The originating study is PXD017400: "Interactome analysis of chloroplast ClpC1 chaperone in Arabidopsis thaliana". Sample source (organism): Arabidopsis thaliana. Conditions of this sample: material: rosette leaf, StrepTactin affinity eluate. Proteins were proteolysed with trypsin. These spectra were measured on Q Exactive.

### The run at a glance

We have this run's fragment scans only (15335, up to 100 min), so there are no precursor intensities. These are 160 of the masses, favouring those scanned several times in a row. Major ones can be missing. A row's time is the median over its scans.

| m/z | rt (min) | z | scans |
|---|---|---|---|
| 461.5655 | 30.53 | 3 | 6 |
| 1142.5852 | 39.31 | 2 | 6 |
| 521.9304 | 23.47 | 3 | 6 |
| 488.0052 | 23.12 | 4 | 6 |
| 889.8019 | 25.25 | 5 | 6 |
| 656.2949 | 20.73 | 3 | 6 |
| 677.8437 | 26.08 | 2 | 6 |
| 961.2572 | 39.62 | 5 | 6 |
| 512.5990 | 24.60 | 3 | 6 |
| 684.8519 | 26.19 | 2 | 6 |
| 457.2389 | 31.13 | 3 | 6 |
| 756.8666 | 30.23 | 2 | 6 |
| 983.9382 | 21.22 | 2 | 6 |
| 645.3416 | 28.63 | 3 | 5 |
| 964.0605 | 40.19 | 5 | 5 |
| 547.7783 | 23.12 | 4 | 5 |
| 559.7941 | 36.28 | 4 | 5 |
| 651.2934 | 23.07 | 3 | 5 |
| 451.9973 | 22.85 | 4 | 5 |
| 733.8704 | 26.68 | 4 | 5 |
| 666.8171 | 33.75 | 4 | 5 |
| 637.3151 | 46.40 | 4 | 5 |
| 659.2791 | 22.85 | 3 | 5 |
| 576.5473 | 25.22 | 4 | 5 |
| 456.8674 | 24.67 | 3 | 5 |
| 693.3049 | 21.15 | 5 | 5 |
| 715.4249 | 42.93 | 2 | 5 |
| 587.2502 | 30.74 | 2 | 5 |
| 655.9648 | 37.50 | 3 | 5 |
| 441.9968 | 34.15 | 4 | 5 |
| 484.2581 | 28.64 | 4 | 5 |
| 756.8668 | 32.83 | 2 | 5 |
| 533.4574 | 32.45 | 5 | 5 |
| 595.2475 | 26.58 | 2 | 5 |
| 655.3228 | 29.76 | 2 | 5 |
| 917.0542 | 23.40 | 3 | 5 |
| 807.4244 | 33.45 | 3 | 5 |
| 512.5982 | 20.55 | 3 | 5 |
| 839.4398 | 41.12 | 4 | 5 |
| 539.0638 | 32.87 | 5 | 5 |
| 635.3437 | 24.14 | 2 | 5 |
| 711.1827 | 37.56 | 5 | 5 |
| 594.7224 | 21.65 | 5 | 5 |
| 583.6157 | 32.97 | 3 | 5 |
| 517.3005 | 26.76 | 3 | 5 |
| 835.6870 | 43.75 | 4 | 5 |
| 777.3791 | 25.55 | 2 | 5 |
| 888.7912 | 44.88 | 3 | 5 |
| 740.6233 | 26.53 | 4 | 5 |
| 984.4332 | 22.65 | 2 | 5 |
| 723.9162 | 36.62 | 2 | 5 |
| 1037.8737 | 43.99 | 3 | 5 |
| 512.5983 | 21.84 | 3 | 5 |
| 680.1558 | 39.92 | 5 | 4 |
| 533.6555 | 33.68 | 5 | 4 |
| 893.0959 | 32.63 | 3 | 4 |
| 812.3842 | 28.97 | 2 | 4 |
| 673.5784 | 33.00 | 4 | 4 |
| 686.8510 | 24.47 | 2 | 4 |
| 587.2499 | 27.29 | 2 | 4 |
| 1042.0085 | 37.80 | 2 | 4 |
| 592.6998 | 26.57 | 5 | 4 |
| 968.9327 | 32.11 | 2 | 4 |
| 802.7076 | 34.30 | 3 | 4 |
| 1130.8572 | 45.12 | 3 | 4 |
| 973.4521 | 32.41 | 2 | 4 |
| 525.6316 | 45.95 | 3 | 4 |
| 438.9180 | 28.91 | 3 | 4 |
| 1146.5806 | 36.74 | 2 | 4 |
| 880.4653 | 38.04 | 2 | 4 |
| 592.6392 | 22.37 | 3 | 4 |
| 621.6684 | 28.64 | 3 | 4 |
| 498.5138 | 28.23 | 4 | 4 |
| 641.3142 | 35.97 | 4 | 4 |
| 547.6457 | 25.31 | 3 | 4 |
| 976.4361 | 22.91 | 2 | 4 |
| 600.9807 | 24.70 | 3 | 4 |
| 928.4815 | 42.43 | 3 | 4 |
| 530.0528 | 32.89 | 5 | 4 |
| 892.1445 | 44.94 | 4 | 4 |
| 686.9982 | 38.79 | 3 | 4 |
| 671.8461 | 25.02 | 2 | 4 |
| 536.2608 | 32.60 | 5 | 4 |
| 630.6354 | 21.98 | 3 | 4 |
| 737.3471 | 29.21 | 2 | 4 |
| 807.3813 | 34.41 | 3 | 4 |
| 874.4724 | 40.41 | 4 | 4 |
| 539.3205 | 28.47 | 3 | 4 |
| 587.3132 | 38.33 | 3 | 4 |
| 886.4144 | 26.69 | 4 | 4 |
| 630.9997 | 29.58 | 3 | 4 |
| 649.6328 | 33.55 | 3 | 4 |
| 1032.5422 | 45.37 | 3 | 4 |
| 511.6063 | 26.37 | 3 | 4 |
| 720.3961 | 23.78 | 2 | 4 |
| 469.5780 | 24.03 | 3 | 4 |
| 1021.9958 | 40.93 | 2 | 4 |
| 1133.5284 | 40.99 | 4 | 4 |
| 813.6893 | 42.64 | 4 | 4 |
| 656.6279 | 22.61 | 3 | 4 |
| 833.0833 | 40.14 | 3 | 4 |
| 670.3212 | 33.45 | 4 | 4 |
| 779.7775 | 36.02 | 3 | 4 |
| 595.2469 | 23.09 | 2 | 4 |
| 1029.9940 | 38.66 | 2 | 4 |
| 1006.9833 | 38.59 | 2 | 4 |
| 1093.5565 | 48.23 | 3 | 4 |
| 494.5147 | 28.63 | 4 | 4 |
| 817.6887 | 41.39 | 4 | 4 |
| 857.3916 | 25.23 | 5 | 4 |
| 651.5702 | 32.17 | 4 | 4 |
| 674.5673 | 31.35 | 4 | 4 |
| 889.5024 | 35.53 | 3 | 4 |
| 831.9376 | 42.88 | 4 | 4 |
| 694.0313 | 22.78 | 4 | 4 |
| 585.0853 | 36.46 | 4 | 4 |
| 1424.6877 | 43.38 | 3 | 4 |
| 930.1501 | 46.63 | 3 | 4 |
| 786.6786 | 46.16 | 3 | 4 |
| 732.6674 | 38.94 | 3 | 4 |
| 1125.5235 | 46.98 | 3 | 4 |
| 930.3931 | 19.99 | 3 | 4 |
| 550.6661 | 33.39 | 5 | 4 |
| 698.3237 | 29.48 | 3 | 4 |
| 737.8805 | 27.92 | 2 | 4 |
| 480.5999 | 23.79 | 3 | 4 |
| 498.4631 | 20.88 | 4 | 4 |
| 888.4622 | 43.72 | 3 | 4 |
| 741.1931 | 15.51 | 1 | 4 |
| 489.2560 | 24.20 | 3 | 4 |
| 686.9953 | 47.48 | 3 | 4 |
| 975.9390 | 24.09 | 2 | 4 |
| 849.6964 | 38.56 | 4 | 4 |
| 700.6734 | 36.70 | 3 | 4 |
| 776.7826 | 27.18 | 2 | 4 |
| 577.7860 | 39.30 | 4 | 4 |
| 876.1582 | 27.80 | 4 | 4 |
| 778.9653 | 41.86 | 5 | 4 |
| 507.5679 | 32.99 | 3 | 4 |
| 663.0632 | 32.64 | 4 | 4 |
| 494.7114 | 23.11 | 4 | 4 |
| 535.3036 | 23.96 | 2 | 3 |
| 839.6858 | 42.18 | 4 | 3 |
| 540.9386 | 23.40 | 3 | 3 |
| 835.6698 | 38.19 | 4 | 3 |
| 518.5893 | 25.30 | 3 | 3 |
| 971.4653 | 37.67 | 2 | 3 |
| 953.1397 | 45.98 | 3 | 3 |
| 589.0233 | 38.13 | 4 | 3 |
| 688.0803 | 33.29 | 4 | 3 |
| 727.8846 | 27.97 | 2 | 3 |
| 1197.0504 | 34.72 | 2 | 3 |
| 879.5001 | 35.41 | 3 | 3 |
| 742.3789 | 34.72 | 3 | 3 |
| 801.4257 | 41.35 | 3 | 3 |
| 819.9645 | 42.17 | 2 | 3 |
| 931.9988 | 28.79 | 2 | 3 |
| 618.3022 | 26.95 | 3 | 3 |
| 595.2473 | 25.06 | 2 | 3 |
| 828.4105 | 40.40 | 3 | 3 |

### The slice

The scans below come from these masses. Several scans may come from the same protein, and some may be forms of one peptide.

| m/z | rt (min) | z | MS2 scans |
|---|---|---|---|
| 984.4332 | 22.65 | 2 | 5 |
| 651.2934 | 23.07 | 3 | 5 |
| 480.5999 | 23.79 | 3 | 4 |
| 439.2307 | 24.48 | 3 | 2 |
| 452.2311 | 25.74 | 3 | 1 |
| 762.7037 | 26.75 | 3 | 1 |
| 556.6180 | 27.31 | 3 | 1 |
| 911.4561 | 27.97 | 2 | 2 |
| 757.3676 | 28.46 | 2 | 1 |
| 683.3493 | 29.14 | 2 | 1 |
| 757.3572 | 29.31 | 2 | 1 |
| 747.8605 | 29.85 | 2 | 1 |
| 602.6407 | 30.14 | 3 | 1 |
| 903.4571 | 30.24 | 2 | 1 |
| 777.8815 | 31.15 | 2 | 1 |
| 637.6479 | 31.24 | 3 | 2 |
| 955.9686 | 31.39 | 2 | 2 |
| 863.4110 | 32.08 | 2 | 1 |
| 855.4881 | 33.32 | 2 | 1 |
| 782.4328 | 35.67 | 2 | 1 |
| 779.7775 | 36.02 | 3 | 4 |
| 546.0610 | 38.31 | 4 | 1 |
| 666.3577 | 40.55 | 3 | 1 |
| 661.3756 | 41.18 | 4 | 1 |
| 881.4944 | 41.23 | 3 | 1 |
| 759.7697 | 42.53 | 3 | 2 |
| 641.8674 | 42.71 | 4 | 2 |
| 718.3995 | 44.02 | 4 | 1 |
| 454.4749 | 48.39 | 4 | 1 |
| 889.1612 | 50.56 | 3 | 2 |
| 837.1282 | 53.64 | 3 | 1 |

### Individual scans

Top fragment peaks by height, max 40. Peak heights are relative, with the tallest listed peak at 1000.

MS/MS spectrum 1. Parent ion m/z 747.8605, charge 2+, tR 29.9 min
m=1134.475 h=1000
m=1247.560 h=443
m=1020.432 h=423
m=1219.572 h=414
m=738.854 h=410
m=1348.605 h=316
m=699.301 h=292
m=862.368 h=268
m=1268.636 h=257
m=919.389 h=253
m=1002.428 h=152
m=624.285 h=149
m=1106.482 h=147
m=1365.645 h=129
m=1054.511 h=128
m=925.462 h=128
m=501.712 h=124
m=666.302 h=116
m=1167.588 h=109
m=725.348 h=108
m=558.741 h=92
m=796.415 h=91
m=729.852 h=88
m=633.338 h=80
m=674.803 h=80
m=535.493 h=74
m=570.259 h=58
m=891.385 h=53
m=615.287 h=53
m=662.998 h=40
Best match: M(ox)PT(-h2o)LEEYGTNLTK
Match probability: 0.55
Fragment ions:
| m/z | ion |
|---|---|
| 570.259 | b(5) |
| 699.301 | b(6) |
| 738.854 | precursor-H2O^2 |
| 796.415 | y(7) |
| 862.368 | b(7) |
| 891.385 | a(8) |
| 919.389 | b(8) |
| 925.462 | y(8) |
| 1002.428 | b(9)-H2O |
| 1020.432 | b(9) |
| 1054.511 | y(9) |
| 1106.482 | a(10) |
| 1134.475 | b(10) |
| 1167.588 | y(10) |
| 1219.572 | a(11) |
| 1247.560 | b(11) |
| 1348.605 | b(12) |

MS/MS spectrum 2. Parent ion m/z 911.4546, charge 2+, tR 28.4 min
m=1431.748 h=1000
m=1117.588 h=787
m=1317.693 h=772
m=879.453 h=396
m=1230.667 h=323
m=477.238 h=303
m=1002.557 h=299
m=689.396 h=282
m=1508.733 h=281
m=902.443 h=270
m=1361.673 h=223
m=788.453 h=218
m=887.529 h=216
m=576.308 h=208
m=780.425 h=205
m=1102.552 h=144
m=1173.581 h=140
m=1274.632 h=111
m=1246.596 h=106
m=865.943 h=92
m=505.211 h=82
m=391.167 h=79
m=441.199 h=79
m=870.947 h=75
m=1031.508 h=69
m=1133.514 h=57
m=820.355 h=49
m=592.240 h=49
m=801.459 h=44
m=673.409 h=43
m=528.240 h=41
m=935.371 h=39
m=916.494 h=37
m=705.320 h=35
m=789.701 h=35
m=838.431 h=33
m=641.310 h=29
Best match: M(ox)DKNSIDDVVLVGGSTR
Match probability: 0.99
Fragment ions:
| m/z | ion |
|---|---|
| 391.167 | b(3) |
| 477.238 | y(5) |
| 505.211 | b(4) |
| 528.240 | b(5)-CH4SO |
| 576.308 | y(6) |
| 592.240 | b(5) |
| 689.396 | y(7) |
| 705.320 | b(6) |
| 780.425 | y(15)^2 |
| 788.453 | y(8) |
| 820.355 | b(7) |
| 879.453 | precursor-CH4SO^2 |
| 887.529 | y(9) |
| 902.443 | precursor-H2O^2 |
| 935.371 | b(8) |
| 1002.557 | y(10) |
| 1117.588 | y(11) |
| 1133.514 | b(10) |
| 1230.667 | y(12) |
| 1246.596 | b(11) |
| 1317.693 | y(13) |
| 1431.748 | y(14) |

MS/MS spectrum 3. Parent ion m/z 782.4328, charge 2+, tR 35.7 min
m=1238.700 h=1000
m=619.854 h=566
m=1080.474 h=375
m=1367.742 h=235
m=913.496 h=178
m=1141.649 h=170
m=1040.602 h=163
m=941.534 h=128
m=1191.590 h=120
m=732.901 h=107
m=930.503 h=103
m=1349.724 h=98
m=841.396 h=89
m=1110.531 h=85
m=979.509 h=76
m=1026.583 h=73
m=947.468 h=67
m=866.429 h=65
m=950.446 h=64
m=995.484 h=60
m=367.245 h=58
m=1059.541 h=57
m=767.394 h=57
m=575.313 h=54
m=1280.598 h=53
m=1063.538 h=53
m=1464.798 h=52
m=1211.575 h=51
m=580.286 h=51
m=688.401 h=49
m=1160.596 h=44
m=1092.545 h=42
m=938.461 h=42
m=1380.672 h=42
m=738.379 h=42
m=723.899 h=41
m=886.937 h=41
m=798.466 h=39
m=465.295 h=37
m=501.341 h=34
Best match: VPEPTVDET(-h2o)IQILK
Match probability: 0.35
Competing matches: VPEPTVDE(-h2o)TIQILK (confidence 0.30); VPEPTVD(-h2o)ETIQILK (confidence 0.20)
Fragment ions (top candidate):
| m/z | ion |
|---|---|
| 501.341 | y(4) |
| 619.854 | y(11)^2 |
| 723.899 | y(13)-H2O^2 |
| 732.901 | y(13)^2 |
| 941.534 | y(8) |
| 950.446 | b(9) |
| 1040.602 | y(9) |
| 1063.538 | b(10) |
| 1141.649 | y(10) |
| 1191.590 | b(11) |
| 1238.700 | y(11) |
| 1349.724 | y(12)-H2O |
| 1367.742 | y(12) |
| 1464.798 | y(13) |

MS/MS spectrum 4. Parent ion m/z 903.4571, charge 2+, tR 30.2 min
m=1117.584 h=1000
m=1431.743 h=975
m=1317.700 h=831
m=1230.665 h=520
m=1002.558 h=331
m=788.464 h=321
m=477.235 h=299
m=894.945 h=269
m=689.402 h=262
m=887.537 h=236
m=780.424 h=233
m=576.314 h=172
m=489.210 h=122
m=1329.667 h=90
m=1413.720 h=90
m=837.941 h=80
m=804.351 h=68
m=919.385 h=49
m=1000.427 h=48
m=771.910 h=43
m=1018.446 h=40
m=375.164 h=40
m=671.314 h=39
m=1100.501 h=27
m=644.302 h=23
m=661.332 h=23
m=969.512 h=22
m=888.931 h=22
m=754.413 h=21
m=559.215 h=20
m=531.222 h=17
Against scan 2, this peptide measures about 16.00 Da lighter. Shared peaks include scan 2's y(8), y(9), y(10), y(11), y(12), y(13), y(14) and y(15)^2. Shifted by that mass: that scan's b(3) to 375.164, b(4) to 489.210, b(7) to 804.351, b(8) to 919.385.
Best match: MDKNSIDDVVLVGGSTR
Match probability: 0.99
Fragment ions:
| m/z | ion |
|---|---|
| 375.164 | b(3) |
| 477.235 | y(5) |
| 489.210 | b(4) |
| 559.215 | b(5)-NH3 |
| 576.314 | y(6) |
| 671.314 | b(6)-H2O |
| 689.402 | y(7) |
| 771.910 | y(15)-NH3^2 |
| 780.424 | y(15)^2 |
| 788.464 | y(8) |
| 804.351 | b(7) |
| 837.941 | y(16)^2 |
| 887.537 | y(9) |
| 894.945 | precursor-NH3^2 |
| 919.385 | b(8) |
| 1000.427 | b(9)-H2O |
| 1002.558 | y(10) |
| 1018.446 | b(9) |
| 1100.501 | b(10)-NH3 |
| 1117.584 | y(11) |
| 1230.665 | y(12) |
| 1317.700 | y(13) |
| 1329.667 | b(12) |
| 1413.720 | y(14)-H2O |
| 1431.743 | y(14) |

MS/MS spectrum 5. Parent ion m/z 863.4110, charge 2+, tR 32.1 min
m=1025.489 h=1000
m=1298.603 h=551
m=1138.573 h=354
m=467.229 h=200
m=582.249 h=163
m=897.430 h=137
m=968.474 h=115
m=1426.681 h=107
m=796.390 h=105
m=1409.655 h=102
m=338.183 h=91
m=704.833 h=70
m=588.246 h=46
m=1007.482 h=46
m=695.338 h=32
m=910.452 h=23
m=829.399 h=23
Best match: GELQC(cam)IGATTLDEYR
Match probability: 0.50
Competing matches: GELQC(cam)IGATTIDEYR (confidence 0.50)
Fragment ions (top candidate):
| m/z | ion |
|---|---|
| 338.183 | y(2) |
| 467.229 | y(3) |
| 582.249 | y(4) |
| 588.246 | b(5) |
| 695.338 | y(5) |
| 704.833 | y(12)-H2O^2 |
| 796.390 | y(6) |
| 829.399 | b(8) |
| 897.430 | y(7) |
| 968.474 | y(8) |
| 1007.482 | y(9)-H2O |
| 1025.489 | y(9) |
| 1138.573 | y(10) |
| 1298.603 | y(11) |
| 1409.655 | y(12)-NH3 |
| 1426.681 | y(12) |

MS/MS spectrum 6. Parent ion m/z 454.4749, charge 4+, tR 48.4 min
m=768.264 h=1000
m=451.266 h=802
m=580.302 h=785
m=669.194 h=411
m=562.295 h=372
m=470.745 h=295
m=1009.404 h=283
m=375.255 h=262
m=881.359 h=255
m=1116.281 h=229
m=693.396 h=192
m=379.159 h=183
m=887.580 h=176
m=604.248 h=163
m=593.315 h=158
Best match: AEADEEVLQILELYR and an aluminium ion in place of three protons (+23.958 Da), position not fixed by the fragments
Match probability: 0.90
Fragment ions:
| m/z | ion |
|---|---|
| 451.266 | y(3) |
| 562.295 | y(4)-H2O |
| 580.302 | y(4) |
| 669.194 | b(6) |
| 693.396 | y(5) |
| 768.264 | b(7) |
| 881.359 | b(8) |
| 1009.404 | b(9) |

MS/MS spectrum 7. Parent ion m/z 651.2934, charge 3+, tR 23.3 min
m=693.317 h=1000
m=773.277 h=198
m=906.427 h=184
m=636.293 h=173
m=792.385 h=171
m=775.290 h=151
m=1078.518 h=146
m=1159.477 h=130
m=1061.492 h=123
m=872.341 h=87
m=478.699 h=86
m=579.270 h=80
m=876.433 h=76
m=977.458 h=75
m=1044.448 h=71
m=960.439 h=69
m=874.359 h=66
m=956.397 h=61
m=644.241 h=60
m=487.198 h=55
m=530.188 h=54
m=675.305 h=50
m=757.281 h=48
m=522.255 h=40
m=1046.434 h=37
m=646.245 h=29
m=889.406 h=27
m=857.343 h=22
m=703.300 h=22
Best match: MVGENN(deam)EVTANVGGGSSSNK
Match probability: 0.55
Competing matches: MVGEN(deam)NEVTANVGGGSSSNK (confidence 0.40)
Fragment ions (top candidate):
| m/z | ion |
|---|---|
| 522.255 | y(5) |
| 579.270 | y(6) |
| 636.293 | y(7) |
| 646.245 | b(6) |
| 675.305 | y(8)-H2O |
| 693.317 | y(8) |
| 757.281 | b(7)-H2O |
| 775.290 | b(7) |
| 792.385 | y(9) |
| 857.343 | b(8)-NH3 |
| 874.359 | b(8) |
| 889.406 | y(10)-NH3 |
| 906.427 | y(10) |
| 960.439 | y(11)-NH3 |
| 977.458 | y(11) |
| 1046.434 | b(10) |
| 1061.492 | y(12)-NH3 |
| 1078.518 | y(12) |

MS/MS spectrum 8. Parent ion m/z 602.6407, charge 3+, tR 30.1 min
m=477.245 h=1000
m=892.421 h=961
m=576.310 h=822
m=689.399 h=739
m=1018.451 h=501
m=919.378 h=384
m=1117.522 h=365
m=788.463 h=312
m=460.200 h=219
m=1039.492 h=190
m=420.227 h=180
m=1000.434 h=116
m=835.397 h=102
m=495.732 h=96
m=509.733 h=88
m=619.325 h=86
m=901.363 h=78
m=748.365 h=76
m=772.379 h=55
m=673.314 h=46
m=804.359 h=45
The same neutral mass as scan 4, at another charge and at about the same time. The peaks in common include that scan's b(7), b(8), b(9), y(5), y(6), y(7) and y(8).
Best match: MDKNSIDDVVLVGGSTR
Match probability: 0.90
Fragment ions:
| m/z | ion |
|---|---|
| 420.227 | y(4) |
| 460.200 | b(8)^2 |
| 477.245 | y(5) |
| 509.733 | b(9)^2 |
| 576.310 | y(6) |
| 689.399 | y(7) |
| 788.463 | y(8) |
| 804.359 | b(7) |
| 901.363 | b(8)-H2O |
| 919.378 | b(8) |
| 1000.434 | b(9)-H2O |
| 1018.451 | b(9) |
| 1117.522 | b(10) |

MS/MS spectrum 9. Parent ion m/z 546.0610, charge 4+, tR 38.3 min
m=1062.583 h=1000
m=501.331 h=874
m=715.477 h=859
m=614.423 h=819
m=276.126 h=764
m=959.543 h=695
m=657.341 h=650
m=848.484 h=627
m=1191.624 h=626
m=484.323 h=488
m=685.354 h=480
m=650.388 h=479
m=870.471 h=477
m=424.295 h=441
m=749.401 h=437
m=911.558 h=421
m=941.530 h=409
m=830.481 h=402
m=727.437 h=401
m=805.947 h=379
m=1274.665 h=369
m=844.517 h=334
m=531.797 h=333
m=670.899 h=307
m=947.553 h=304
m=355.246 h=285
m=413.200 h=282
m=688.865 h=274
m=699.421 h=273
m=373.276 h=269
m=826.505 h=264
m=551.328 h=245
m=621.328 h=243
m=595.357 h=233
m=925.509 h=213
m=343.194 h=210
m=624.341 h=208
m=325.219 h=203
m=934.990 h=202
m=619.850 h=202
Best match: FQPVKVPEPTVDETIQILK
Match probability: 0.90
Fragment ions:
| m/z | ion |
|---|---|
| 373.276 | y(3) |
| 413.200 | int. PTVD |
| 424.295 | int. PVKV |
| 501.331 | y(4) |
| 614.423 | y(5) |
| 619.850 | y(11)-H2O^2 |
| 650.388 | int. PVKVPE |
| 699.421 | b(6) |
| 715.477 | y(6) |
| 826.505 | y(7)-H2O |
| 844.517 | y(7) |
| 925.509 | b(8) |
| 941.530 | y(8)-H2O |
| 959.543 | y(8) |

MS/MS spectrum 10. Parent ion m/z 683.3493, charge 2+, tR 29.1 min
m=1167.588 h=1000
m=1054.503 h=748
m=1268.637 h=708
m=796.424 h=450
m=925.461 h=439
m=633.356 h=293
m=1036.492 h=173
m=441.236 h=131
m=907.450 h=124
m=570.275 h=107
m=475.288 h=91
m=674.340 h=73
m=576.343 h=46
Best match: PTLEEYGTNLTK
Match probability: 0.99
Fragment ions:
| m/z | ion |
|---|---|
| 441.236 | b(4) |
| 475.288 | y(4) |
| 570.275 | b(5) |
| 633.356 | y(6) |
| 674.340 | precursor-H2O^2 |
| 796.424 | y(7) |
| 907.450 | y(8)-H2O |
| 925.461 | y(8) |
| 1036.492 | y(9)-H2O |
| 1054.503 | y(9) |
| 1167.588 | y(10) |
| 1268.637 | y(11) |

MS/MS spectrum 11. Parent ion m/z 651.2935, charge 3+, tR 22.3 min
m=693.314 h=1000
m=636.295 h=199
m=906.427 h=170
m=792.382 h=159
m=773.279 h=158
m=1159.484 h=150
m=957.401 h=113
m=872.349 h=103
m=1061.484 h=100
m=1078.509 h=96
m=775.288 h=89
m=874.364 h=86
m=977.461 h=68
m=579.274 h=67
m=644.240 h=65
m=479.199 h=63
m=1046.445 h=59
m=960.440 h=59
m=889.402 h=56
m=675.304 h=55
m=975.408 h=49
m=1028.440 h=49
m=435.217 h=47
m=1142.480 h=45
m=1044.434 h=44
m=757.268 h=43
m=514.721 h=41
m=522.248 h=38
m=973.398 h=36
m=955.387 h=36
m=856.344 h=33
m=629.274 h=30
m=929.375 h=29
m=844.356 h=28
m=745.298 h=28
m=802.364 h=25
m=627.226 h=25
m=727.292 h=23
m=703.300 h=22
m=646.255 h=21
Best match: MVGENN(deam)EVTANVGGGSSSNK
Match probability: 0.55
Competing matches: MVGEN(deam)NEVTANVGGGSSSNK (confidence 0.40)
Fragment ions (top candidate):
| m/z | ion |
|---|---|
| 435.217 | y(4) |
| 522.248 | y(5) |
| 579.274 | y(6) |
| 636.295 | y(7) |
| 646.255 | b(6) |
| 675.304 | y(8)-H2O |
| 693.314 | y(8) |
| 775.288 | b(7) |
| 792.382 | y(9) |
| 856.344 | b(8)-H2O |
| 874.364 | b(8) |
| 889.402 | y(10)-NH3 |
| 906.427 | y(10) |
| 957.401 | b(9)-H2O |
| 960.440 | y(11)-NH3 |
| 975.408 | b(9) |
| 977.461 | y(11) |
| 1028.440 | b(10)-H2O |
| 1046.445 | b(10) |
| 1061.484 | y(12)-NH3 |
| 1078.509 | y(12) |
| 1142.480 | b(11)-H2O |

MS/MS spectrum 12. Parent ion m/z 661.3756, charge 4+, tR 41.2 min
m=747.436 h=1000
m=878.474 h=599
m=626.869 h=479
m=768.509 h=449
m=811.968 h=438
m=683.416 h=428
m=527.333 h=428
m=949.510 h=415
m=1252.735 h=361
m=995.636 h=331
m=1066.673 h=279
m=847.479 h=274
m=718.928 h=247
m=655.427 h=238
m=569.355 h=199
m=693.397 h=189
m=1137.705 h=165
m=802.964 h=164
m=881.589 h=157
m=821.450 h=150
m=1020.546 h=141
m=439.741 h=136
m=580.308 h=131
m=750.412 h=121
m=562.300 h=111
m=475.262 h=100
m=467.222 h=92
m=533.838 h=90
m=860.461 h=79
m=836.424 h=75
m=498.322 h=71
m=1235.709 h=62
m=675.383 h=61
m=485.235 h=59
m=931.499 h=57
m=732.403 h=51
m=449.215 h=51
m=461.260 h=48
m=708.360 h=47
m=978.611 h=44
Best match: EVHTLIGAGAAEGAIDAANILKPALAR
Match probability: 0.90
Fragment ions:
| m/z | ion |
|---|---|
| 439.741 | b(9)^2 |
| 449.215 | b(4)-H2O |
| 467.222 | b(4) |
| 475.262 | b(10)^2 |
| 498.322 | y(9)^2 |
| 527.333 | y(5) |
| 533.838 | y(10)^2 |
| 562.300 | b(5)-H2O |
| 569.355 | y(11)^2 |
| 580.308 | b(5) |
| 626.869 | y(12)^2 |
| 655.427 | y(6) |
| 675.383 | b(6)-H2O |
| 683.416 | y(13)^2 |
| 693.397 | b(6) |
| 718.928 | y(14)^2 |
| 732.403 | b(7)-H2O |
| 747.436 | y(15)^2 |
| 750.412 | b(7) |
| 768.509 | y(7) |
| 802.964 | y(16)-H2O^2 |
| 811.968 | y(16)^2 |
| 821.450 | b(8) |
| 847.479 | y(17)^2 |
| 860.461 | b(9)-H2O |
| 878.474 | b(9) |
| 881.589 | y(8) |
| 931.499 | b(10)-H2O |
| 949.510 | b(10) |
| 978.611 | y(9)-NH3 |
| 995.636 | y(9) |
| 1020.546 | b(11) |
| 1066.673 | y(10) |
| 1137.705 | y(11) |
| 1235.709 | y(12)-NH3 |
| 1252.735 | y(12) |

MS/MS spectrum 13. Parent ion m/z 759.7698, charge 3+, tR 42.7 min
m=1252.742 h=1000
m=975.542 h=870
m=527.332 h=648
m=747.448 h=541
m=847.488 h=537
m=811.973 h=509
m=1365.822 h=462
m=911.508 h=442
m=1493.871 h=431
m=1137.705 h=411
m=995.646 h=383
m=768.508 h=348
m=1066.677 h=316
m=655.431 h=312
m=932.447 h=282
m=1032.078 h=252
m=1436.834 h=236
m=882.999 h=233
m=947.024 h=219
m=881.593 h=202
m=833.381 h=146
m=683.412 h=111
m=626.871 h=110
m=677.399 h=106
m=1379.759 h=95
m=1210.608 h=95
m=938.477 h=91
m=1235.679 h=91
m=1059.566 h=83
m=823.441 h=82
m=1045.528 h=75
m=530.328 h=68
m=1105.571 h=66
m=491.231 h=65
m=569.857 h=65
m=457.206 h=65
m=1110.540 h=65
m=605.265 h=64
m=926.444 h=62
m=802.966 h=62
Relative to scan 12, the neutral mass is about 365.19 Da lighter. Shared peaks include scan 12's y(10), y(11), y(12), y(12)^2, y(13)^2, y(15)^2, y(16)^2 and y(17)^2.
Best match: TLIGAGAAEGAIDAANILKPALAR
Match probability: 0.99
Fragment ions:
| m/z | ion |
|---|---|
| 527.332 | y(5) |
| 626.871 | y(12)^2 |
| 655.431 | y(6) |
| 683.412 | y(13)^2 |
| 747.448 | y(15)^2 |
| 768.508 | y(7) |
| 802.966 | y(16)-H2O^2 |
| 811.973 | y(16)^2 |
| 823.441 | b(10)-H2O |
| 847.488 | y(17)^2 |
| 881.593 | y(8) |
| 882.999 | y(18)^2 |
| 911.508 | y(19)^2 |
| 947.024 | y(20)^2 |
| 975.542 | y(21)^2 |
| 995.646 | y(9) |
| 1032.078 | y(22)^2 |
| 1066.677 | y(10) |
| 1137.705 | y(11) |
| 1252.742 | y(12) |
| 1365.822 | y(13) |
| 1436.834 | y(14) |
| 1493.871 | y(15) |

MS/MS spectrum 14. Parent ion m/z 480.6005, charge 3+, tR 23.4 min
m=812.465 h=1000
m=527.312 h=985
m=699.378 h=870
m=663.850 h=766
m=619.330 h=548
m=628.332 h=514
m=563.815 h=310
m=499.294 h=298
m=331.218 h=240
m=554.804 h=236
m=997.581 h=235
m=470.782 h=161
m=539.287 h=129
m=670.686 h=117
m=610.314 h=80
Best match: LAEEGKLD(cam)PVVGR
Match probability: 0.65
Fragment ions:
| m/z | ion |
|---|---|
| 470.782 | y(8)^2 |
| 499.294 | y(9)^2 |
| 563.815 | y(10)^2 |
| 610.314 | b(6)-H2O |
| 619.330 | y(11)-H2O^2 |
| 628.332 | b(6) |
| 663.850 | y(12)^2 |
| 699.378 | y(6) |
| 812.465 | y(7) |
| 997.581 | y(9) |

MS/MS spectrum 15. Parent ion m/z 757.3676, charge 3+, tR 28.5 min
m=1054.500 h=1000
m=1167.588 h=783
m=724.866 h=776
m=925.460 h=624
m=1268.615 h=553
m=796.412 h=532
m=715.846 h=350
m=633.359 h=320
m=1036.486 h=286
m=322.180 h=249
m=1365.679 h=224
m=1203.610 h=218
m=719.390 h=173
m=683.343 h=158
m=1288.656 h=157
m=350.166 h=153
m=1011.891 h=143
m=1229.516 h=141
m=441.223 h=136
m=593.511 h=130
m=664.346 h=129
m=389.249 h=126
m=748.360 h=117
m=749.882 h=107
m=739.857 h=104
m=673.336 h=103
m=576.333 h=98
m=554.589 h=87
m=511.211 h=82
Against scan 10, the neutral mass is about 904.40 Da heavier. Recurring here: scan 10's y(6), y(7), y(8), y(9), y(10) and y(11).
Best match: VGGGSSSNKMPTLEEYGTNLTK
Match probability: 0.90
Fragment ions:
| m/z | ion |
|---|---|
| 576.333 | y(5) |
| 633.359 | y(6) |
| 673.336 | b(14)^2 |
| 683.343 | y(12)^2 |
| 739.857 | y(13)-H2O^2 |
| 796.412 | y(7) |
| 925.460 | y(8) |
| 1036.486 | y(9)-H2O |
| 1054.500 | y(9) |
| 1167.588 | y(10) |
| 1268.615 | y(11) |
| 1365.679 | y(12) |

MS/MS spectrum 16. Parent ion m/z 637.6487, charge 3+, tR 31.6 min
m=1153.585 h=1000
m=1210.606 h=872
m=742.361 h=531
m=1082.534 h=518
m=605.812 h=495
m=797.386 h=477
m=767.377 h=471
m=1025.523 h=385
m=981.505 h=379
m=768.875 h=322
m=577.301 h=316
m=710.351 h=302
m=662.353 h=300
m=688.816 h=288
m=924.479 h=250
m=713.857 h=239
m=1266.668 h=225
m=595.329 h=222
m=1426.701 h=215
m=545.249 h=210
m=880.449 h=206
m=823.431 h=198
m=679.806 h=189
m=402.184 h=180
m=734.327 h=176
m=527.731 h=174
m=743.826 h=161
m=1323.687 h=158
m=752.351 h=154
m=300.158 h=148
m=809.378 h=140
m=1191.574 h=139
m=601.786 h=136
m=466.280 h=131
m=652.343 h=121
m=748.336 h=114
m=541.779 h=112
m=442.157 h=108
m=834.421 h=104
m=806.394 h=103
Best match: GELQC(cam)IGATTLDE(cam)YRK
Match probability: 0.50
Competing matches: GELQC(cam)IGATTLD(cam)EYRK (confidence 0.10); GELQC(cam)IGATTID(cam)EYRK (confidence 0.10)
Fragment ions (top candidate):
| m/z | ion |
|---|---|
| 300.158 | b(3) |
| 402.184 | int. LQC(cam) |
| 466.280 | y(3) |
| 541.779 | y(8)^2 |
| 577.301 | y(9)^2 |
| 605.812 | y(10)^2 |
| 652.343 | y(4) |
| 662.353 | y(11)^2 |
| 742.361 | y(12)^2 |
| 767.377 | y(5) |
| 797.386 | y(13)-H2O^2 |
| 806.394 | y(13)^2 |
| 880.449 | y(6) |
| 981.505 | y(7) |
| 1082.534 | y(8) |
| 1153.585 | y(9) |
| 1210.606 | y(10) |
| 1323.687 | y(11) |

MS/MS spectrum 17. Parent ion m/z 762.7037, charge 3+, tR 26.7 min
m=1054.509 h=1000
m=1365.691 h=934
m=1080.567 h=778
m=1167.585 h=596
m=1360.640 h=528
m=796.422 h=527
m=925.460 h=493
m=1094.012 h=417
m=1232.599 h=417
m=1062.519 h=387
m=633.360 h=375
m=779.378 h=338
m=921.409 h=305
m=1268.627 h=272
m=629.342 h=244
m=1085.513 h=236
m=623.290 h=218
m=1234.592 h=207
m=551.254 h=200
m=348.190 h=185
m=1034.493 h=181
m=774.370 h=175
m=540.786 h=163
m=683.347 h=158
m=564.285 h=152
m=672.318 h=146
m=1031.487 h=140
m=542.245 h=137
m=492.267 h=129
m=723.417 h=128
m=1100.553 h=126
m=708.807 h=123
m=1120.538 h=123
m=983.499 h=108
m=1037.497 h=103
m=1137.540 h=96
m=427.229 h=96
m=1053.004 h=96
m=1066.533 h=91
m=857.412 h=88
Relative to scan 15, the neutral mass is about 16.01 Da heavier. The peaks in common include that scan's y(6), y(7), y(8), y(9), y(10), y(11), y(12) and y(12)^2.
Best match: VGGGSSSNKM(ox)PTLEEYGTNLTK
Match probability: 0.90
Fragment ions:
| m/z | ion |
|---|---|
| 551.254 | b(12)-H2O^2 |
| 633.360 | y(6) |
| 672.318 | b(14)-H2O^2 |
| 683.347 | y(12)^2 |
| 774.370 | b(9) |
| 779.378 | y(7)-NH3 |
| 796.422 | y(7) |
| 857.412 | b(10)-CH4SO |
| 921.409 | b(10) |
| 925.460 | y(8) |
| 1037.497 | y(9)-NH3 |
| 1054.509 | y(9) |
| 1085.513 | y(21)-NH3^2 |
| 1094.012 | y(21)^2 |
| 1167.585 | y(10) |
| 1232.599 | b(13) |
| 1268.627 | y(11) |
| 1365.691 | y(12) |

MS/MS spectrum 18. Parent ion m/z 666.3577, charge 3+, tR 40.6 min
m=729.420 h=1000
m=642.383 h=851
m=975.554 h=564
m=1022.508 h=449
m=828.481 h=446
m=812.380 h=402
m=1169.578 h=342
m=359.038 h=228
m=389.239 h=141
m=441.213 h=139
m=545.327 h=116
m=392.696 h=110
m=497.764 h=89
Best match: VKNC(cam)YFPLFVSPGVLEK
Match probability: 0.90
Fragment ions:
| m/z | ion |
|---|---|
| 389.239 | y(3) |
| 545.327 | y(5) |
| 642.383 | y(6) |
| 729.420 | y(7) |
| 812.380 | b(6) |
| 828.481 | y(8) |
| 975.554 | y(9) |
| 1022.508 | b(8) |
| 1169.578 | b(9) |

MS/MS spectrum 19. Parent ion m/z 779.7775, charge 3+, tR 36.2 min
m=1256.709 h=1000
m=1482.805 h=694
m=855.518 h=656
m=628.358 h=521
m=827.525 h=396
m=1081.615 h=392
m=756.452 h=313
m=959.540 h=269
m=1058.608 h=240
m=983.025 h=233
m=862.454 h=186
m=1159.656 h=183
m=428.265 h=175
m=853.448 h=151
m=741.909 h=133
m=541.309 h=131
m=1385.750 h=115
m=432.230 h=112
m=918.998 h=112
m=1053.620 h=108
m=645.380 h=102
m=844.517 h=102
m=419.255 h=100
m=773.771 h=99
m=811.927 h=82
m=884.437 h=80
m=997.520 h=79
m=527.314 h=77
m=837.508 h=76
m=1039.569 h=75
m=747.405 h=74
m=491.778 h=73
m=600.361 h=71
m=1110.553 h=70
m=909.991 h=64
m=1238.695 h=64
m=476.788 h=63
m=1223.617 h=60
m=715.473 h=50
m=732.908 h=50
Compared with scan 9, this peptide measures about 156.10 Da heavier. Recurring here: scan 9's y(6), y(7) and y(8). Shifted by that mass: that scan's b(6) to 855.518 (b(7) here), b(8) to 1081.615 (b(9) here).
Best match: RFQPVKVPEPTVDETIQILK
Match probability: 0.99
Fragment ions:
| m/z | ion |
|---|---|
| 419.255 | b(7)-H2O^2 |
| 428.265 | b(7)^2 |
| 432.230 | b(3) |
| 476.788 | b(8)^2 |
| 541.309 | b(9)^2 |
| 600.361 | a(5) |
| 628.358 | b(5) |
| 715.473 | y(6) |
| 732.908 | y(13)-H2O^2 |
| 741.909 | y(13)^2 |
| 747.405 | b(13)^2 |
| 756.452 | b(6) |
| 773.771 | precursor-H2O^3 |
| 811.927 | b(14)^2 |
| 827.525 | a(7) |
| 837.508 | b(7)-H2O |
| 844.517 | y(7) |
| 853.448 | b(15)-H2O^2 |
| 855.518 | b(7) |
| 862.454 | b(15)^2 |
| 909.991 | b(16)-H2O^2 |
| 918.998 | b(16)^2 |
| 959.540 | y(8) |
| 983.025 | b(17)^2 |
| 1039.569 | b(18)^2 |
| 1053.620 | a(9) |
| 1058.608 | y(9) |
| 1081.615 | b(9) |
| 1159.656 | y(10) |
| 1238.695 | y(11)-H2O |
| 1256.709 | y(11) |
| 1385.750 | y(12) |
| 1482.805 | y(13) |

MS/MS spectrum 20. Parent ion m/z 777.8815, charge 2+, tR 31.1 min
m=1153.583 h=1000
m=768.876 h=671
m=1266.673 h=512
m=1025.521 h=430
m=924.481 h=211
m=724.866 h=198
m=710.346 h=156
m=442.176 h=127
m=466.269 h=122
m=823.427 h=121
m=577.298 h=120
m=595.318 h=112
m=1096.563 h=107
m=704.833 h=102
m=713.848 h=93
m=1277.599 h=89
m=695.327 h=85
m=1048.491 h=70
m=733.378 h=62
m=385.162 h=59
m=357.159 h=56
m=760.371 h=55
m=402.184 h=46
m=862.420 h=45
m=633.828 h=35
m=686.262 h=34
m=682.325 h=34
Best match: QC(cam)IGATTLDEYRK
Match probability: 0.50
Competing matches: QC(cam)IGATTIDEYRK (confidence 0.50)
Fragment ions (top candidate):
| m/z | ion |
|---|---|
| 402.184 | b(3) |
| 442.176 | b(4)-NH3 |
| 466.269 | y(3) |
| 577.298 | y(10)^2 |
| 595.318 | y(4) |
| 633.828 | y(11)^2 |
| 704.833 | b(12)^2 |
| 710.346 | y(5) |
| 713.848 | y(12)^2 |
| 768.876 | precursor-H2O^2 |
| 823.427 | y(6) |
| 924.481 | y(7) |
| 1025.521 | y(8) |
| 1096.563 | y(9) |
| 1153.583 | y(10) |
| 1266.673 | y(11) |

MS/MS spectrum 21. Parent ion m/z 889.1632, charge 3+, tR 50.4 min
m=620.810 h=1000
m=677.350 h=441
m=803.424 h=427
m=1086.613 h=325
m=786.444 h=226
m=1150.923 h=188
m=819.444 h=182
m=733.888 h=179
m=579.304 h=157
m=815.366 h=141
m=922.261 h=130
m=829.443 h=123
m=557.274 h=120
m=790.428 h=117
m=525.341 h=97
Best match: RLGHN(deam)FVGTEQILLGLIGEGTGIAAK
Match probability: 0.55
Fragment ions:
| m/z | ion |
|---|---|
| 579.304 | b(5) |
| 620.810 | b(11)^2 |
| 677.350 | b(12)^2 |
| 733.888 | b(13)^2 |
| 790.428 | b(14)^2 |
| 803.424 | y(9) |
| 1086.613 | y(12) |

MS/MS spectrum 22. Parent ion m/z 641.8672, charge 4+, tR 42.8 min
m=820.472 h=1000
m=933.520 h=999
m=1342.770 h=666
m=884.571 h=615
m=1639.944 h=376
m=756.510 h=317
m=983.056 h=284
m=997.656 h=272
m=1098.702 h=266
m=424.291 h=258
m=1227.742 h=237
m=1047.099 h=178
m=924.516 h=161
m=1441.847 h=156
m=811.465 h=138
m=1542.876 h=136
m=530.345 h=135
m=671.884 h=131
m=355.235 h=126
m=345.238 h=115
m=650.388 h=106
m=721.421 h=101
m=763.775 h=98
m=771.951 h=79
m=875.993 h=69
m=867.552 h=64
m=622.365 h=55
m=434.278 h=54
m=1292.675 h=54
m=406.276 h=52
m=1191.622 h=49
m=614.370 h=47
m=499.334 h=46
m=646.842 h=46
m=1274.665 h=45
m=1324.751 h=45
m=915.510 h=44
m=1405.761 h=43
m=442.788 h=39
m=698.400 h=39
Compared with scan 9, the neutral mass is about 383.22 Da heavier. Shifted by that mass: scan 9's y(3) to 756.510 (y(6) here), y(4) to 884.571 (y(7) here), y(5) to 997.656 (y(8) here), y(6) to 1098.702 (y(9) here), y(7) to 1227.742 (y(10) here).
Best match: FQPVKVPEPTVDETIQILK(cam)GLR
Match probability: 0.70
Fragment ions:
| m/z | ion |
|---|---|
| 355.235 | int. IQI |
| 424.291 | int. PVKV |
| 434.278 | y(7)-NH3^2 |
| 442.788 | y(7)^2 |
| 499.334 | y(8)^2 |
| 530.345 | y(4) |
| 614.370 | y(10)^2 |
| 650.388 | int. PVKVPE |
| 671.884 | y(11)^2 |
| 698.400 | y(18)^3 |
| 721.421 | y(12)^2 |
| 756.510 | y(6) |
| 763.775 | y(20)^3 |
| 771.951 | y(13)^2 |
| 811.465 | y(14)-H2O^2 |
| 820.472 | y(14)^2 |
| 867.552 | y(7)-NH3 |
| 875.993 | y(15)-H2O^2 |
| 884.571 | y(7) |
| 924.516 | y(16)-H2O^2 |
| 933.520 | y(16)^2 |
| 983.056 | y(17)^2 |
| 997.656 | y(8) |
| 1047.099 | y(18)^2 |
| 1098.702 | y(9) |
| 1227.742 | y(10) |
| 1324.751 | y(11)-H2O |
| 1342.770 | y(11) |
| 1441.847 | y(12) |
| 1542.876 | y(13) |
| 1639.944 | y(14) |

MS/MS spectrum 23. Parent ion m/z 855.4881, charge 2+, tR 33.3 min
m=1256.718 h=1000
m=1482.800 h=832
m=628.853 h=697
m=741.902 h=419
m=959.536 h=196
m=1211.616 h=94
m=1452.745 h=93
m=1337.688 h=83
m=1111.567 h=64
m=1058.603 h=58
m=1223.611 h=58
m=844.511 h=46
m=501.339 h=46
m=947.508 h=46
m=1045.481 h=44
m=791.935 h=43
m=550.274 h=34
Compared with scan 9, this peptide measures about 471.25 Da lighter. Shared peaks include scan 9's y(4), y(7) and y(8).
Best match: KVPEPTVDETIQILK
Match probability: 0.99
Fragment ions:
| m/z | ion |
|---|---|
| 501.339 | y(4) |
| 628.853 | y(11)^2 |
| 741.902 | y(13)^2 |
| 844.511 | y(7) |
| 959.536 | y(8) |
| 1058.603 | y(9) |
| 1337.688 | b(12) |
| 1482.800 | y(13) |

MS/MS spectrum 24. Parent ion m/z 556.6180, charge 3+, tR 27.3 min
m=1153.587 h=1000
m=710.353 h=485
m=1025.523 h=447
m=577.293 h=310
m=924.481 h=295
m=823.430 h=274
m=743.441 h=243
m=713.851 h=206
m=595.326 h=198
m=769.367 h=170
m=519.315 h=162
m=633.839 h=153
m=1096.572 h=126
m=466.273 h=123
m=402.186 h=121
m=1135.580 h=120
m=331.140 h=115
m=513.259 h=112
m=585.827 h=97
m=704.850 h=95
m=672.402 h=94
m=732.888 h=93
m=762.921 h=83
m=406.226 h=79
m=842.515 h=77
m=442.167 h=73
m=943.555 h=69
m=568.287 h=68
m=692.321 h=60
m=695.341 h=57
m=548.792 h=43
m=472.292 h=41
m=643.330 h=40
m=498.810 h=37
Best match: LQC(cam)IGATTLDEYRK
Match probability: 0.50
Competing matches: LQC(cam)IGATTIDEYRK (confidence 0.50)
Fragment ions (top candidate):
| m/z | ion |
|---|---|
| 402.186 | b(3) |
| 466.273 | y(3) |
| 513.259 | y(8)^2 |
| 548.792 | y(9)^2 |
| 568.287 | y(10)-H2O^2 |
| 577.293 | y(10)^2 |
| 595.326 | y(4) |
| 633.839 | y(11)^2 |
| 643.330 | b(6) |
| 704.850 | y(12)-H2O^2 |
| 710.353 | y(5) |
| 713.851 | y(12)^2 |
| 769.367 | y(13)-NH3^2 |
| 823.430 | y(6) |
| 924.481 | y(7) |
| 1025.523 | y(8) |
| 1096.572 | y(9) |
| 1135.580 | y(10)-H2O |
| 1153.587 | y(10) |

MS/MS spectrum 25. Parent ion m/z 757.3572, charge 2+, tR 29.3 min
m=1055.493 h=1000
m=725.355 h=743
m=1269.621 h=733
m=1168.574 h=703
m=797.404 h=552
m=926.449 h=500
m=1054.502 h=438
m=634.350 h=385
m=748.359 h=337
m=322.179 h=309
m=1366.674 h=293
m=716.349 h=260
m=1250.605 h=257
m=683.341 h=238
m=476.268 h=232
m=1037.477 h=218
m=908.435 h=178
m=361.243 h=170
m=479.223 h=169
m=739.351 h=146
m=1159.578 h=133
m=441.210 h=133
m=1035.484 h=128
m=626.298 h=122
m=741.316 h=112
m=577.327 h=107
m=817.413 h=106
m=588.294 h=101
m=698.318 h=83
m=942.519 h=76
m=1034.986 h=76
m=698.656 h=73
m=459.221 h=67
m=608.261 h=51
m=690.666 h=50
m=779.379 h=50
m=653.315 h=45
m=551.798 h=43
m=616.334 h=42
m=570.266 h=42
Best match: M(ox)PTLEEYGTN(deam)LTK
Match probability: 0.98
Fragment ions:
| m/z | ion |
|---|---|
| 361.243 | y(3) |
| 441.210 | b(4)-H2O |
| 459.221 | b(4) |
| 476.268 | y(4) |
| 570.266 | b(5)-H2O |
| 577.327 | y(5) |
| 616.334 | y(6)-H2O |
| 626.298 | y(11)-H2O^2 |
| 634.350 | y(6) |
| 653.315 | b(6)-CH4SO |
| 725.355 | precursor-CH4SO^2 |
| 748.359 | precursor-H2O^2 |
| 779.379 | y(7)-H2O |
| 797.404 | y(7) |
| 908.435 | y(8)-H2O |
| 926.449 | y(8) |
| 1037.477 | y(9)-H2O |
| 1055.493 | y(9) |
| 1168.574 | y(10) |
| 1269.621 | y(11) |
| 1366.674 | y(12) |

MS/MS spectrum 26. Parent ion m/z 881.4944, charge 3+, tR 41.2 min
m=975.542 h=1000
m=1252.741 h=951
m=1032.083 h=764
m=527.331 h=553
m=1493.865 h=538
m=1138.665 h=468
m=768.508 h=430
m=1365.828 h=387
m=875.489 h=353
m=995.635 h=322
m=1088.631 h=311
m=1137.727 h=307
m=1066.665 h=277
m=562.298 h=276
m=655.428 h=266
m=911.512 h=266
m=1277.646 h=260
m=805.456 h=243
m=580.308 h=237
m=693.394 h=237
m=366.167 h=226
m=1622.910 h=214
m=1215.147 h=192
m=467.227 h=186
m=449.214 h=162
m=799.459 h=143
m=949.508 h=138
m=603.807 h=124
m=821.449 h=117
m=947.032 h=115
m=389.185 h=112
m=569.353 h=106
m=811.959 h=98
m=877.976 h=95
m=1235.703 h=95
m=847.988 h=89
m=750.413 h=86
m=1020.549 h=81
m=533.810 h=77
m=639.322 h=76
The same neutral mass as scan 12, at another charge and at about the same time. Shared peaks include that scan's y(5), y(6), y(7), y(9), y(10), y(11)^2, y(12) and y(16)^2.
Best match: EVHTLIGAGAAEGAIDAANILKPALAR
Match probability: 0.99
Fragment ions:
| m/z | ion |
|---|---|
| 449.214 | b(4)-H2O |
| 467.227 | b(4) |
| 527.331 | y(5) |
| 562.298 | b(5)-H2O |
| 569.353 | y(11)^2 |
| 580.308 | b(5) |
| 603.807 | b(13)^2 |
| 639.322 | b(14)^2 |
| 655.428 | y(6) |
| 693.394 | b(6) |
| 750.413 | b(7) |
| 768.508 | y(7) |
| 805.456 | y(25)^3 |
| 811.959 | y(16)^2 |
| 821.449 | b(8) |
| 875.489 | precursor-H2O^3 |
| 911.512 | y(19)^2 |
| 947.032 | y(20)^2 |
| 949.508 | b(10) |
| 975.542 | y(21)^2 |
| 995.635 | y(9) |
| 1020.549 | b(11) |
| 1032.083 | y(22)^2 |
| 1066.665 | y(10) |
| 1088.631 | y(23)^2 |
| 1235.703 | y(12)-NH3 |
| 1252.741 | y(12) |
| 1277.646 | b(14) |
| 1365.828 | y(13) |
| 1493.865 | y(15) |
| 1622.910 | y(16) |

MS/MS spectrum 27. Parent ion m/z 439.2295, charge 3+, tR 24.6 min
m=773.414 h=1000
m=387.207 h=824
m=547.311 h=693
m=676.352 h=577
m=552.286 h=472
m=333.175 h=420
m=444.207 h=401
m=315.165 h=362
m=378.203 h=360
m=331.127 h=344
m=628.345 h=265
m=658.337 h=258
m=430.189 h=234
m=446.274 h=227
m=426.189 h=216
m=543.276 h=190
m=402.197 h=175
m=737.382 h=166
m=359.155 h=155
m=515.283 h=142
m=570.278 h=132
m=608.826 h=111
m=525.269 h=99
Best match: IASGDVPETIEGK
Match probability: 0.90
Fragment ions:
| m/z | ion |
|---|---|
| 315.165 | y(3)-H2O |
| 331.127 | int. ASGD |
| 333.175 | y(3) |
| 359.155 | int. SGDV |
| 378.203 | y(7)-H2O^2 |
| 387.207 | y(7)^2 |
| 444.207 | b(5) |
| 515.283 | a(6) |
| 525.269 | b(6)-H2O |
| 543.276 | b(6) |
| 547.311 | y(5) |
| 570.278 | int. PETIE |
| 658.337 | y(6)-H2O |
| 676.352 | y(6) |
| 773.414 | y(7) |

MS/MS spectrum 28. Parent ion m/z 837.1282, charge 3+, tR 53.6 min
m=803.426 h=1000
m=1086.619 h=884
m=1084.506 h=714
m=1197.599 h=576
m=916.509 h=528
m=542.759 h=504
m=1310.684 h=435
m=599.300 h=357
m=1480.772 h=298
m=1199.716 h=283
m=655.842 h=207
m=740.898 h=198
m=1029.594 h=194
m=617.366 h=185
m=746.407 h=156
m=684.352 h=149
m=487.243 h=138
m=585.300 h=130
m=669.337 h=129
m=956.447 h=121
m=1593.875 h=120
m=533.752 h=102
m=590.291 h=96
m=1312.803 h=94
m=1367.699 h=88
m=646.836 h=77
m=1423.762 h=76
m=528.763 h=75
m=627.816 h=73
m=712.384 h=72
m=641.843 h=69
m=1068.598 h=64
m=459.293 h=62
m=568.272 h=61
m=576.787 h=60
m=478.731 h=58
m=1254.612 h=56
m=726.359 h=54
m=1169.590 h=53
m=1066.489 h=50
Best match: LGHN(deam)FVGTEQILLGLIGEGTGIAAK
Match probability: 0.90
Fragment ions:
| m/z | ion |
|---|---|
| 459.293 | y(5) |
| 478.731 | b(9)^2 |
| 533.752 | b(10)-H2O^2 |
| 542.759 | b(10)^2 |
| 590.291 | b(11)-H2O^2 |
| 599.300 | b(11)^2 |
| 617.366 | y(7) |
| 646.836 | b(12)-H2O^2 |
| 655.842 | b(12)^2 |
| 669.337 | b(6) |
| 712.384 | b(13)^2 |
| 726.359 | b(7) |
| 740.898 | b(14)^2 |
| 746.407 | y(8) |
| 803.426 | y(9) |
| 916.509 | y(10) |
| 956.447 | b(9) |
| 1029.594 | y(11) |
| 1066.489 | b(10)-H2O |
| 1068.598 | y(12)-H2O |
| 1084.506 | b(10) |
| 1086.619 | y(12) |
| 1169.590 | a(11) |
| 1197.599 | b(11) |
| 1199.716 | y(13) |
| 1310.684 | b(12) |
| 1312.803 | y(14) |
| 1423.762 | b(13) |
| 1480.772 | b(14) |
| 1593.875 | b(15) |

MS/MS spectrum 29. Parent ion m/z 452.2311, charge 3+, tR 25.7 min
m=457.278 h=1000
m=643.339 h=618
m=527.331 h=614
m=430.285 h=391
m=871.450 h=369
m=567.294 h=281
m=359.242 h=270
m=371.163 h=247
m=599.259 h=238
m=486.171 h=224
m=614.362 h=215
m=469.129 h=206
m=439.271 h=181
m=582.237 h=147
Best match: NNPC(cam)LIGEPGVGK
Match probability: 0.90
Fragment ions:
| m/z | ion |
|---|---|
| 457.278 | y(5) |
| 486.171 | b(4) |
| 582.237 | b(5)-NH3 |
| 599.259 | b(5) |
| 643.339 | y(7) |

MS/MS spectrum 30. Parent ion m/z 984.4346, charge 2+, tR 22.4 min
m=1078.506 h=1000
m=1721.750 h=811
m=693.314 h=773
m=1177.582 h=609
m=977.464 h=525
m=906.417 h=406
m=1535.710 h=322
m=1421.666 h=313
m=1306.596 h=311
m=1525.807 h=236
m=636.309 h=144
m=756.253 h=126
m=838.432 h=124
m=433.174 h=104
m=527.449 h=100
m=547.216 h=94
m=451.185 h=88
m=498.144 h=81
Best match: M(ox)VGENN(deam)EVTANVGGGSSSNK
Match probability: 0.80
Competing matches: M(ox)VGEN(deam)NEVTANVGGGSSSNK (confidence 0.05)
Fragment ions (top candidate):
| m/z | ion |
|---|---|
| 433.174 | b(4) |
| 547.216 | b(5) |
| 693.314 | y(8) |
| 906.417 | y(10) |
| 977.464 | y(11) |
| 1078.506 | y(12) |
| 1177.582 | y(13) |
| 1421.666 | y(15) |
| 1535.710 | y(16) |
| 1721.750 | y(18) |

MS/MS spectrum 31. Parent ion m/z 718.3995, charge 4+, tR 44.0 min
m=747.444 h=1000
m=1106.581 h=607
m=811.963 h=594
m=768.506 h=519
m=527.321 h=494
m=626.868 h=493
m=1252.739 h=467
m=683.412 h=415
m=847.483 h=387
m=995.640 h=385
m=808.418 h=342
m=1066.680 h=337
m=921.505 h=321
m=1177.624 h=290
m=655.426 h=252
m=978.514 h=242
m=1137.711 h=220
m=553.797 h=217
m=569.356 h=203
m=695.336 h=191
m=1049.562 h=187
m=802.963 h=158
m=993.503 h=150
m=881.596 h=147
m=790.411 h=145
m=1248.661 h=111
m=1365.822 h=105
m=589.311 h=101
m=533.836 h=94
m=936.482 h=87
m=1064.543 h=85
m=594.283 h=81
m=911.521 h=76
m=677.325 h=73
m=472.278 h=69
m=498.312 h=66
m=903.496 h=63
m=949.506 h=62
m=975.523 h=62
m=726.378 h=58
Compared with scan 12, this peptide measures about 228.10 Da heavier. Shared peaks include scan 12's y(11), y(11)^2, y(12), y(12)^2, y(13)^2, y(15)^2, y(16)^2 and y(17)^2. Shifted by that mass: scan 12's b(5) to 808.418 (b(7) here), b(6) to 921.505 (b(8) here), b(7) to 978.514 (b(9) here), b(8) to 1049.562 (b(10) here), b(9) to 1106.581 (b(11) here).
Best match: IDEVHTLIGAGAAEGAIDAANILKPALAR
Match probability: 0.99
Fragment ions:
| m/z | ion |
|---|---|
| 498.312 | y(9)^2 |
| 527.321 | y(5) |
| 533.836 | y(10)^2 |
| 553.797 | b(11)^2 |
| 569.356 | y(11)^2 |
| 589.311 | b(12)^2 |
| 594.283 | b(5) |
| 626.868 | y(12)^2 |
| 655.426 | y(6) |
| 677.325 | b(6)-H2O |
| 683.412 | y(13)^2 |
| 695.336 | b(6) |
| 747.444 | y(15)^2 |
| 768.506 | y(7) |
| 790.411 | b(7)-H2O |
| 802.963 | y(16)-H2O^2 |
| 808.418 | b(7) |
| 811.963 | y(16)^2 |
| 847.483 | y(17)^2 |
| 881.596 | y(8) |
| 903.496 | b(8)-H2O |
| 911.521 | y(19)^2 |
| 921.505 | b(8) |
| 975.523 | y(21)^2 |
| 978.514 | b(9) |
| 995.640 | y(9) |
| 1049.562 | b(10) |
| 1066.680 | y(10) |
| 1106.581 | b(11) |
| 1137.711 | y(11) |
| 1177.624 | b(12) |
| 1248.661 | b(13) |
| 1252.739 | y(12) |
| 1365.822 | y(13) |

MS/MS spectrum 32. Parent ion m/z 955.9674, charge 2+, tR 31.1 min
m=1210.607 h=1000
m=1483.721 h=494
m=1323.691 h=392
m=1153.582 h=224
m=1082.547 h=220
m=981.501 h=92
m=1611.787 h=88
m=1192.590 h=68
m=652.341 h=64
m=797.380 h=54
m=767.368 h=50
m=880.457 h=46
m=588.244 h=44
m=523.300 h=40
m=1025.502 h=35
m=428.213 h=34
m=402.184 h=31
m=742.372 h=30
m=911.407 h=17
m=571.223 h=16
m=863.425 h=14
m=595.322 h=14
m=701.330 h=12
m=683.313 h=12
Best match: GELQC(cam)IGATTLDEYRK(cam)
Match probability: 0.35
Competing matches: GELQC(cam)IGATTLDE(cam)YRK (confidence 0.15); GELQC(cam)IGATTIDE(cam)YRK (confidence 0.15)
Fragment ions (top candidate):
| m/z | ion |
|---|---|
| 402.184 | int. LQC(cam) |
| 428.213 | b(4) |
| 523.300 | y(3) |
| 571.223 | b(5)-NH3 |
| 588.244 | b(5) |
| 652.341 | y(4) |
| 683.313 | b(6)-H2O |
| 701.330 | b(6) |
| 742.372 | y(12)^2 |
| 767.368 | y(5) |
| 797.380 | y(13)-H2O^2 |
| 863.425 | y(6)-NH3 |
| 880.457 | y(6) |
| 981.501 | y(7) |
| 1082.547 | y(8) |
| 1153.582 | y(9) |
| 1192.590 | y(10)-H2O |
| 1210.607 | y(10) |
| 1323.691 | y(11) |
| 1483.721 | y(12) |
| 1611.787 | y(13) |

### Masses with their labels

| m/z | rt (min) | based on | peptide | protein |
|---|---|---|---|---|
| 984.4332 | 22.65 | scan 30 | M(ox)VGENN(deam)EVTANVGGGSSSNK (site uncertain) | CLPC1 |
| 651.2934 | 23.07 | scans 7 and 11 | MVGENN(deam)EVTANVGGGSSSNK (site uncertain) | CLPC1 |
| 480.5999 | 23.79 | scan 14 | LAEEGKLD(cam)PVVGR (uncertain) | CLPC1 (or a close relative), if the peptide is right |
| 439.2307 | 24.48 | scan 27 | IASGDVPETIEGK | CLPC1 (or a close relative) |
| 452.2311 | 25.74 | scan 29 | NNPC(cam)LIGEPGVGK | CLPC1 (or a close relative) |
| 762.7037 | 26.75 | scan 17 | VGGGSSSNKM(ox)PTLEEYGTNLTK | CLPC1 |
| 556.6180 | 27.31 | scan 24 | LQC(cam)IGATTLDEYRK (I or L uncertain) | CLPC1 (or a close relative) |
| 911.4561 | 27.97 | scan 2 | M(ox)DKNSIDDVVLVGGSTR | HSP70-3 |
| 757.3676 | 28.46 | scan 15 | VGGGSSSNKMPTLEEYGTNLTK | CLPC1 |
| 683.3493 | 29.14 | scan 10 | PTLEEYGTNLTK | CLPC1 (or a close relative) |
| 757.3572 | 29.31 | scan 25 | M(ox)PTLEEYGTN(deam)LTK | CLPC1 (or a close relative) |
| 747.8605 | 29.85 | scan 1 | M(ox)PT(-h2o)LEEYGTNLTK (uncertain) | CLPC1 (or a close relative), if the peptide is right |
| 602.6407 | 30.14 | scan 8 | MDKNSIDDVVLVGGSTR | HSP70-3 |
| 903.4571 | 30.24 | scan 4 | MDKNSIDDVVLVGGSTR | HSP70-3 |
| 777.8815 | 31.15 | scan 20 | QC(cam)IGATTLDEYRK (I or L uncertain) | CLPC1 (or a close relative) |
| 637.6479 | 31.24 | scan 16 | GELQC(cam)IGATTLDE(cam)YRK (only a guess) | CLPC1 (or a close relative), if the peptide is right |
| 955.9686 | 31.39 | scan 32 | GELQC(cam)IGATTLDEYRK(cam) (only a guess) | CLPC1 (or a close relative), if the peptide is right |
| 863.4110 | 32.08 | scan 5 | GELQC(cam)IGATTLDEYR (I or L uncertain) | CLPC1 (or a close relative) |
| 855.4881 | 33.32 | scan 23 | KVPEPTVDETIQILK | CLPC1 |
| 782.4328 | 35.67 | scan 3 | VPEPTVDET(-h2o)IQILK (site uncertain) | CLPC1 |
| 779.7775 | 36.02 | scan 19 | RFQPVKVPEPTVDETIQILK | CLPC1 |
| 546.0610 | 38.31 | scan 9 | FQPVKVPEPTVDETIQILK | CLPC1 |
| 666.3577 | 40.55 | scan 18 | VKNC(cam)YFPLFVSPGVLEK | At3g62120 |
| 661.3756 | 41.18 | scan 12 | EVHTLIGAGAAEGAIDAANILKPALAR | CLPC1 (or a close relative) |
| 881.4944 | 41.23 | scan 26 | EVHTLIGAGAAEGAIDAANILKPALAR | CLPC1 (or a close relative) |
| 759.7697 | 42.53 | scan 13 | TLIGAGAAEGAIDAANILKPALAR | CLPC1 (or a close relative) |
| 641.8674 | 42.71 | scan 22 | FQPVKVPEPTVDETIQILK(cam)GLR (uncertain) | CLPC1, if the peptide is right |
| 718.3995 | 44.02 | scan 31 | IDEVHTLIGAGAAEGAIDAANILKPALAR | CLPC1 (or a close relative) |
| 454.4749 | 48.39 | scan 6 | AEADEEVLQILELYR and an aluminium ion in place of three protons (+23.958 Da), position not fixed by the fragments | At3g62120 |
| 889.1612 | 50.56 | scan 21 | RLGHN(deam)FVGTEQILLGLIGEGTGIAAK (uncertain) | CLPC1 (or a close relative), if the peptide is right |
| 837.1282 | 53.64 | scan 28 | LGHN(deam)FVGTEQILLGLIGEGTGIAAK | CLPC1 (or a close relative) |

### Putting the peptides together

- Scans 3, 5, 7, 9, 10, 11, 12, 13, 15, 17, 19, 20, 23, 24, 25, 26, 27, 28, 29, 30 and 31: 17 peptides of Chaperone protein ClpC1, chloroplastic (CLPC1, Q9FI56). These scans cover residues 116-140, 234-266, 296-308, 319-331, 372-416 and 427-446 of its 929 residues. 11 of the peptides could also come from a close relative. Scans 1, 14, 16, 21, 22 and 32 may belong here too.
- Scans 6 and 18: 2 peptides of Proline--tRNA ligase, cytoplasmic (At3g62120, Q9M1R2). These scans cover residues 106-122 and 213-227 of its 530 residues.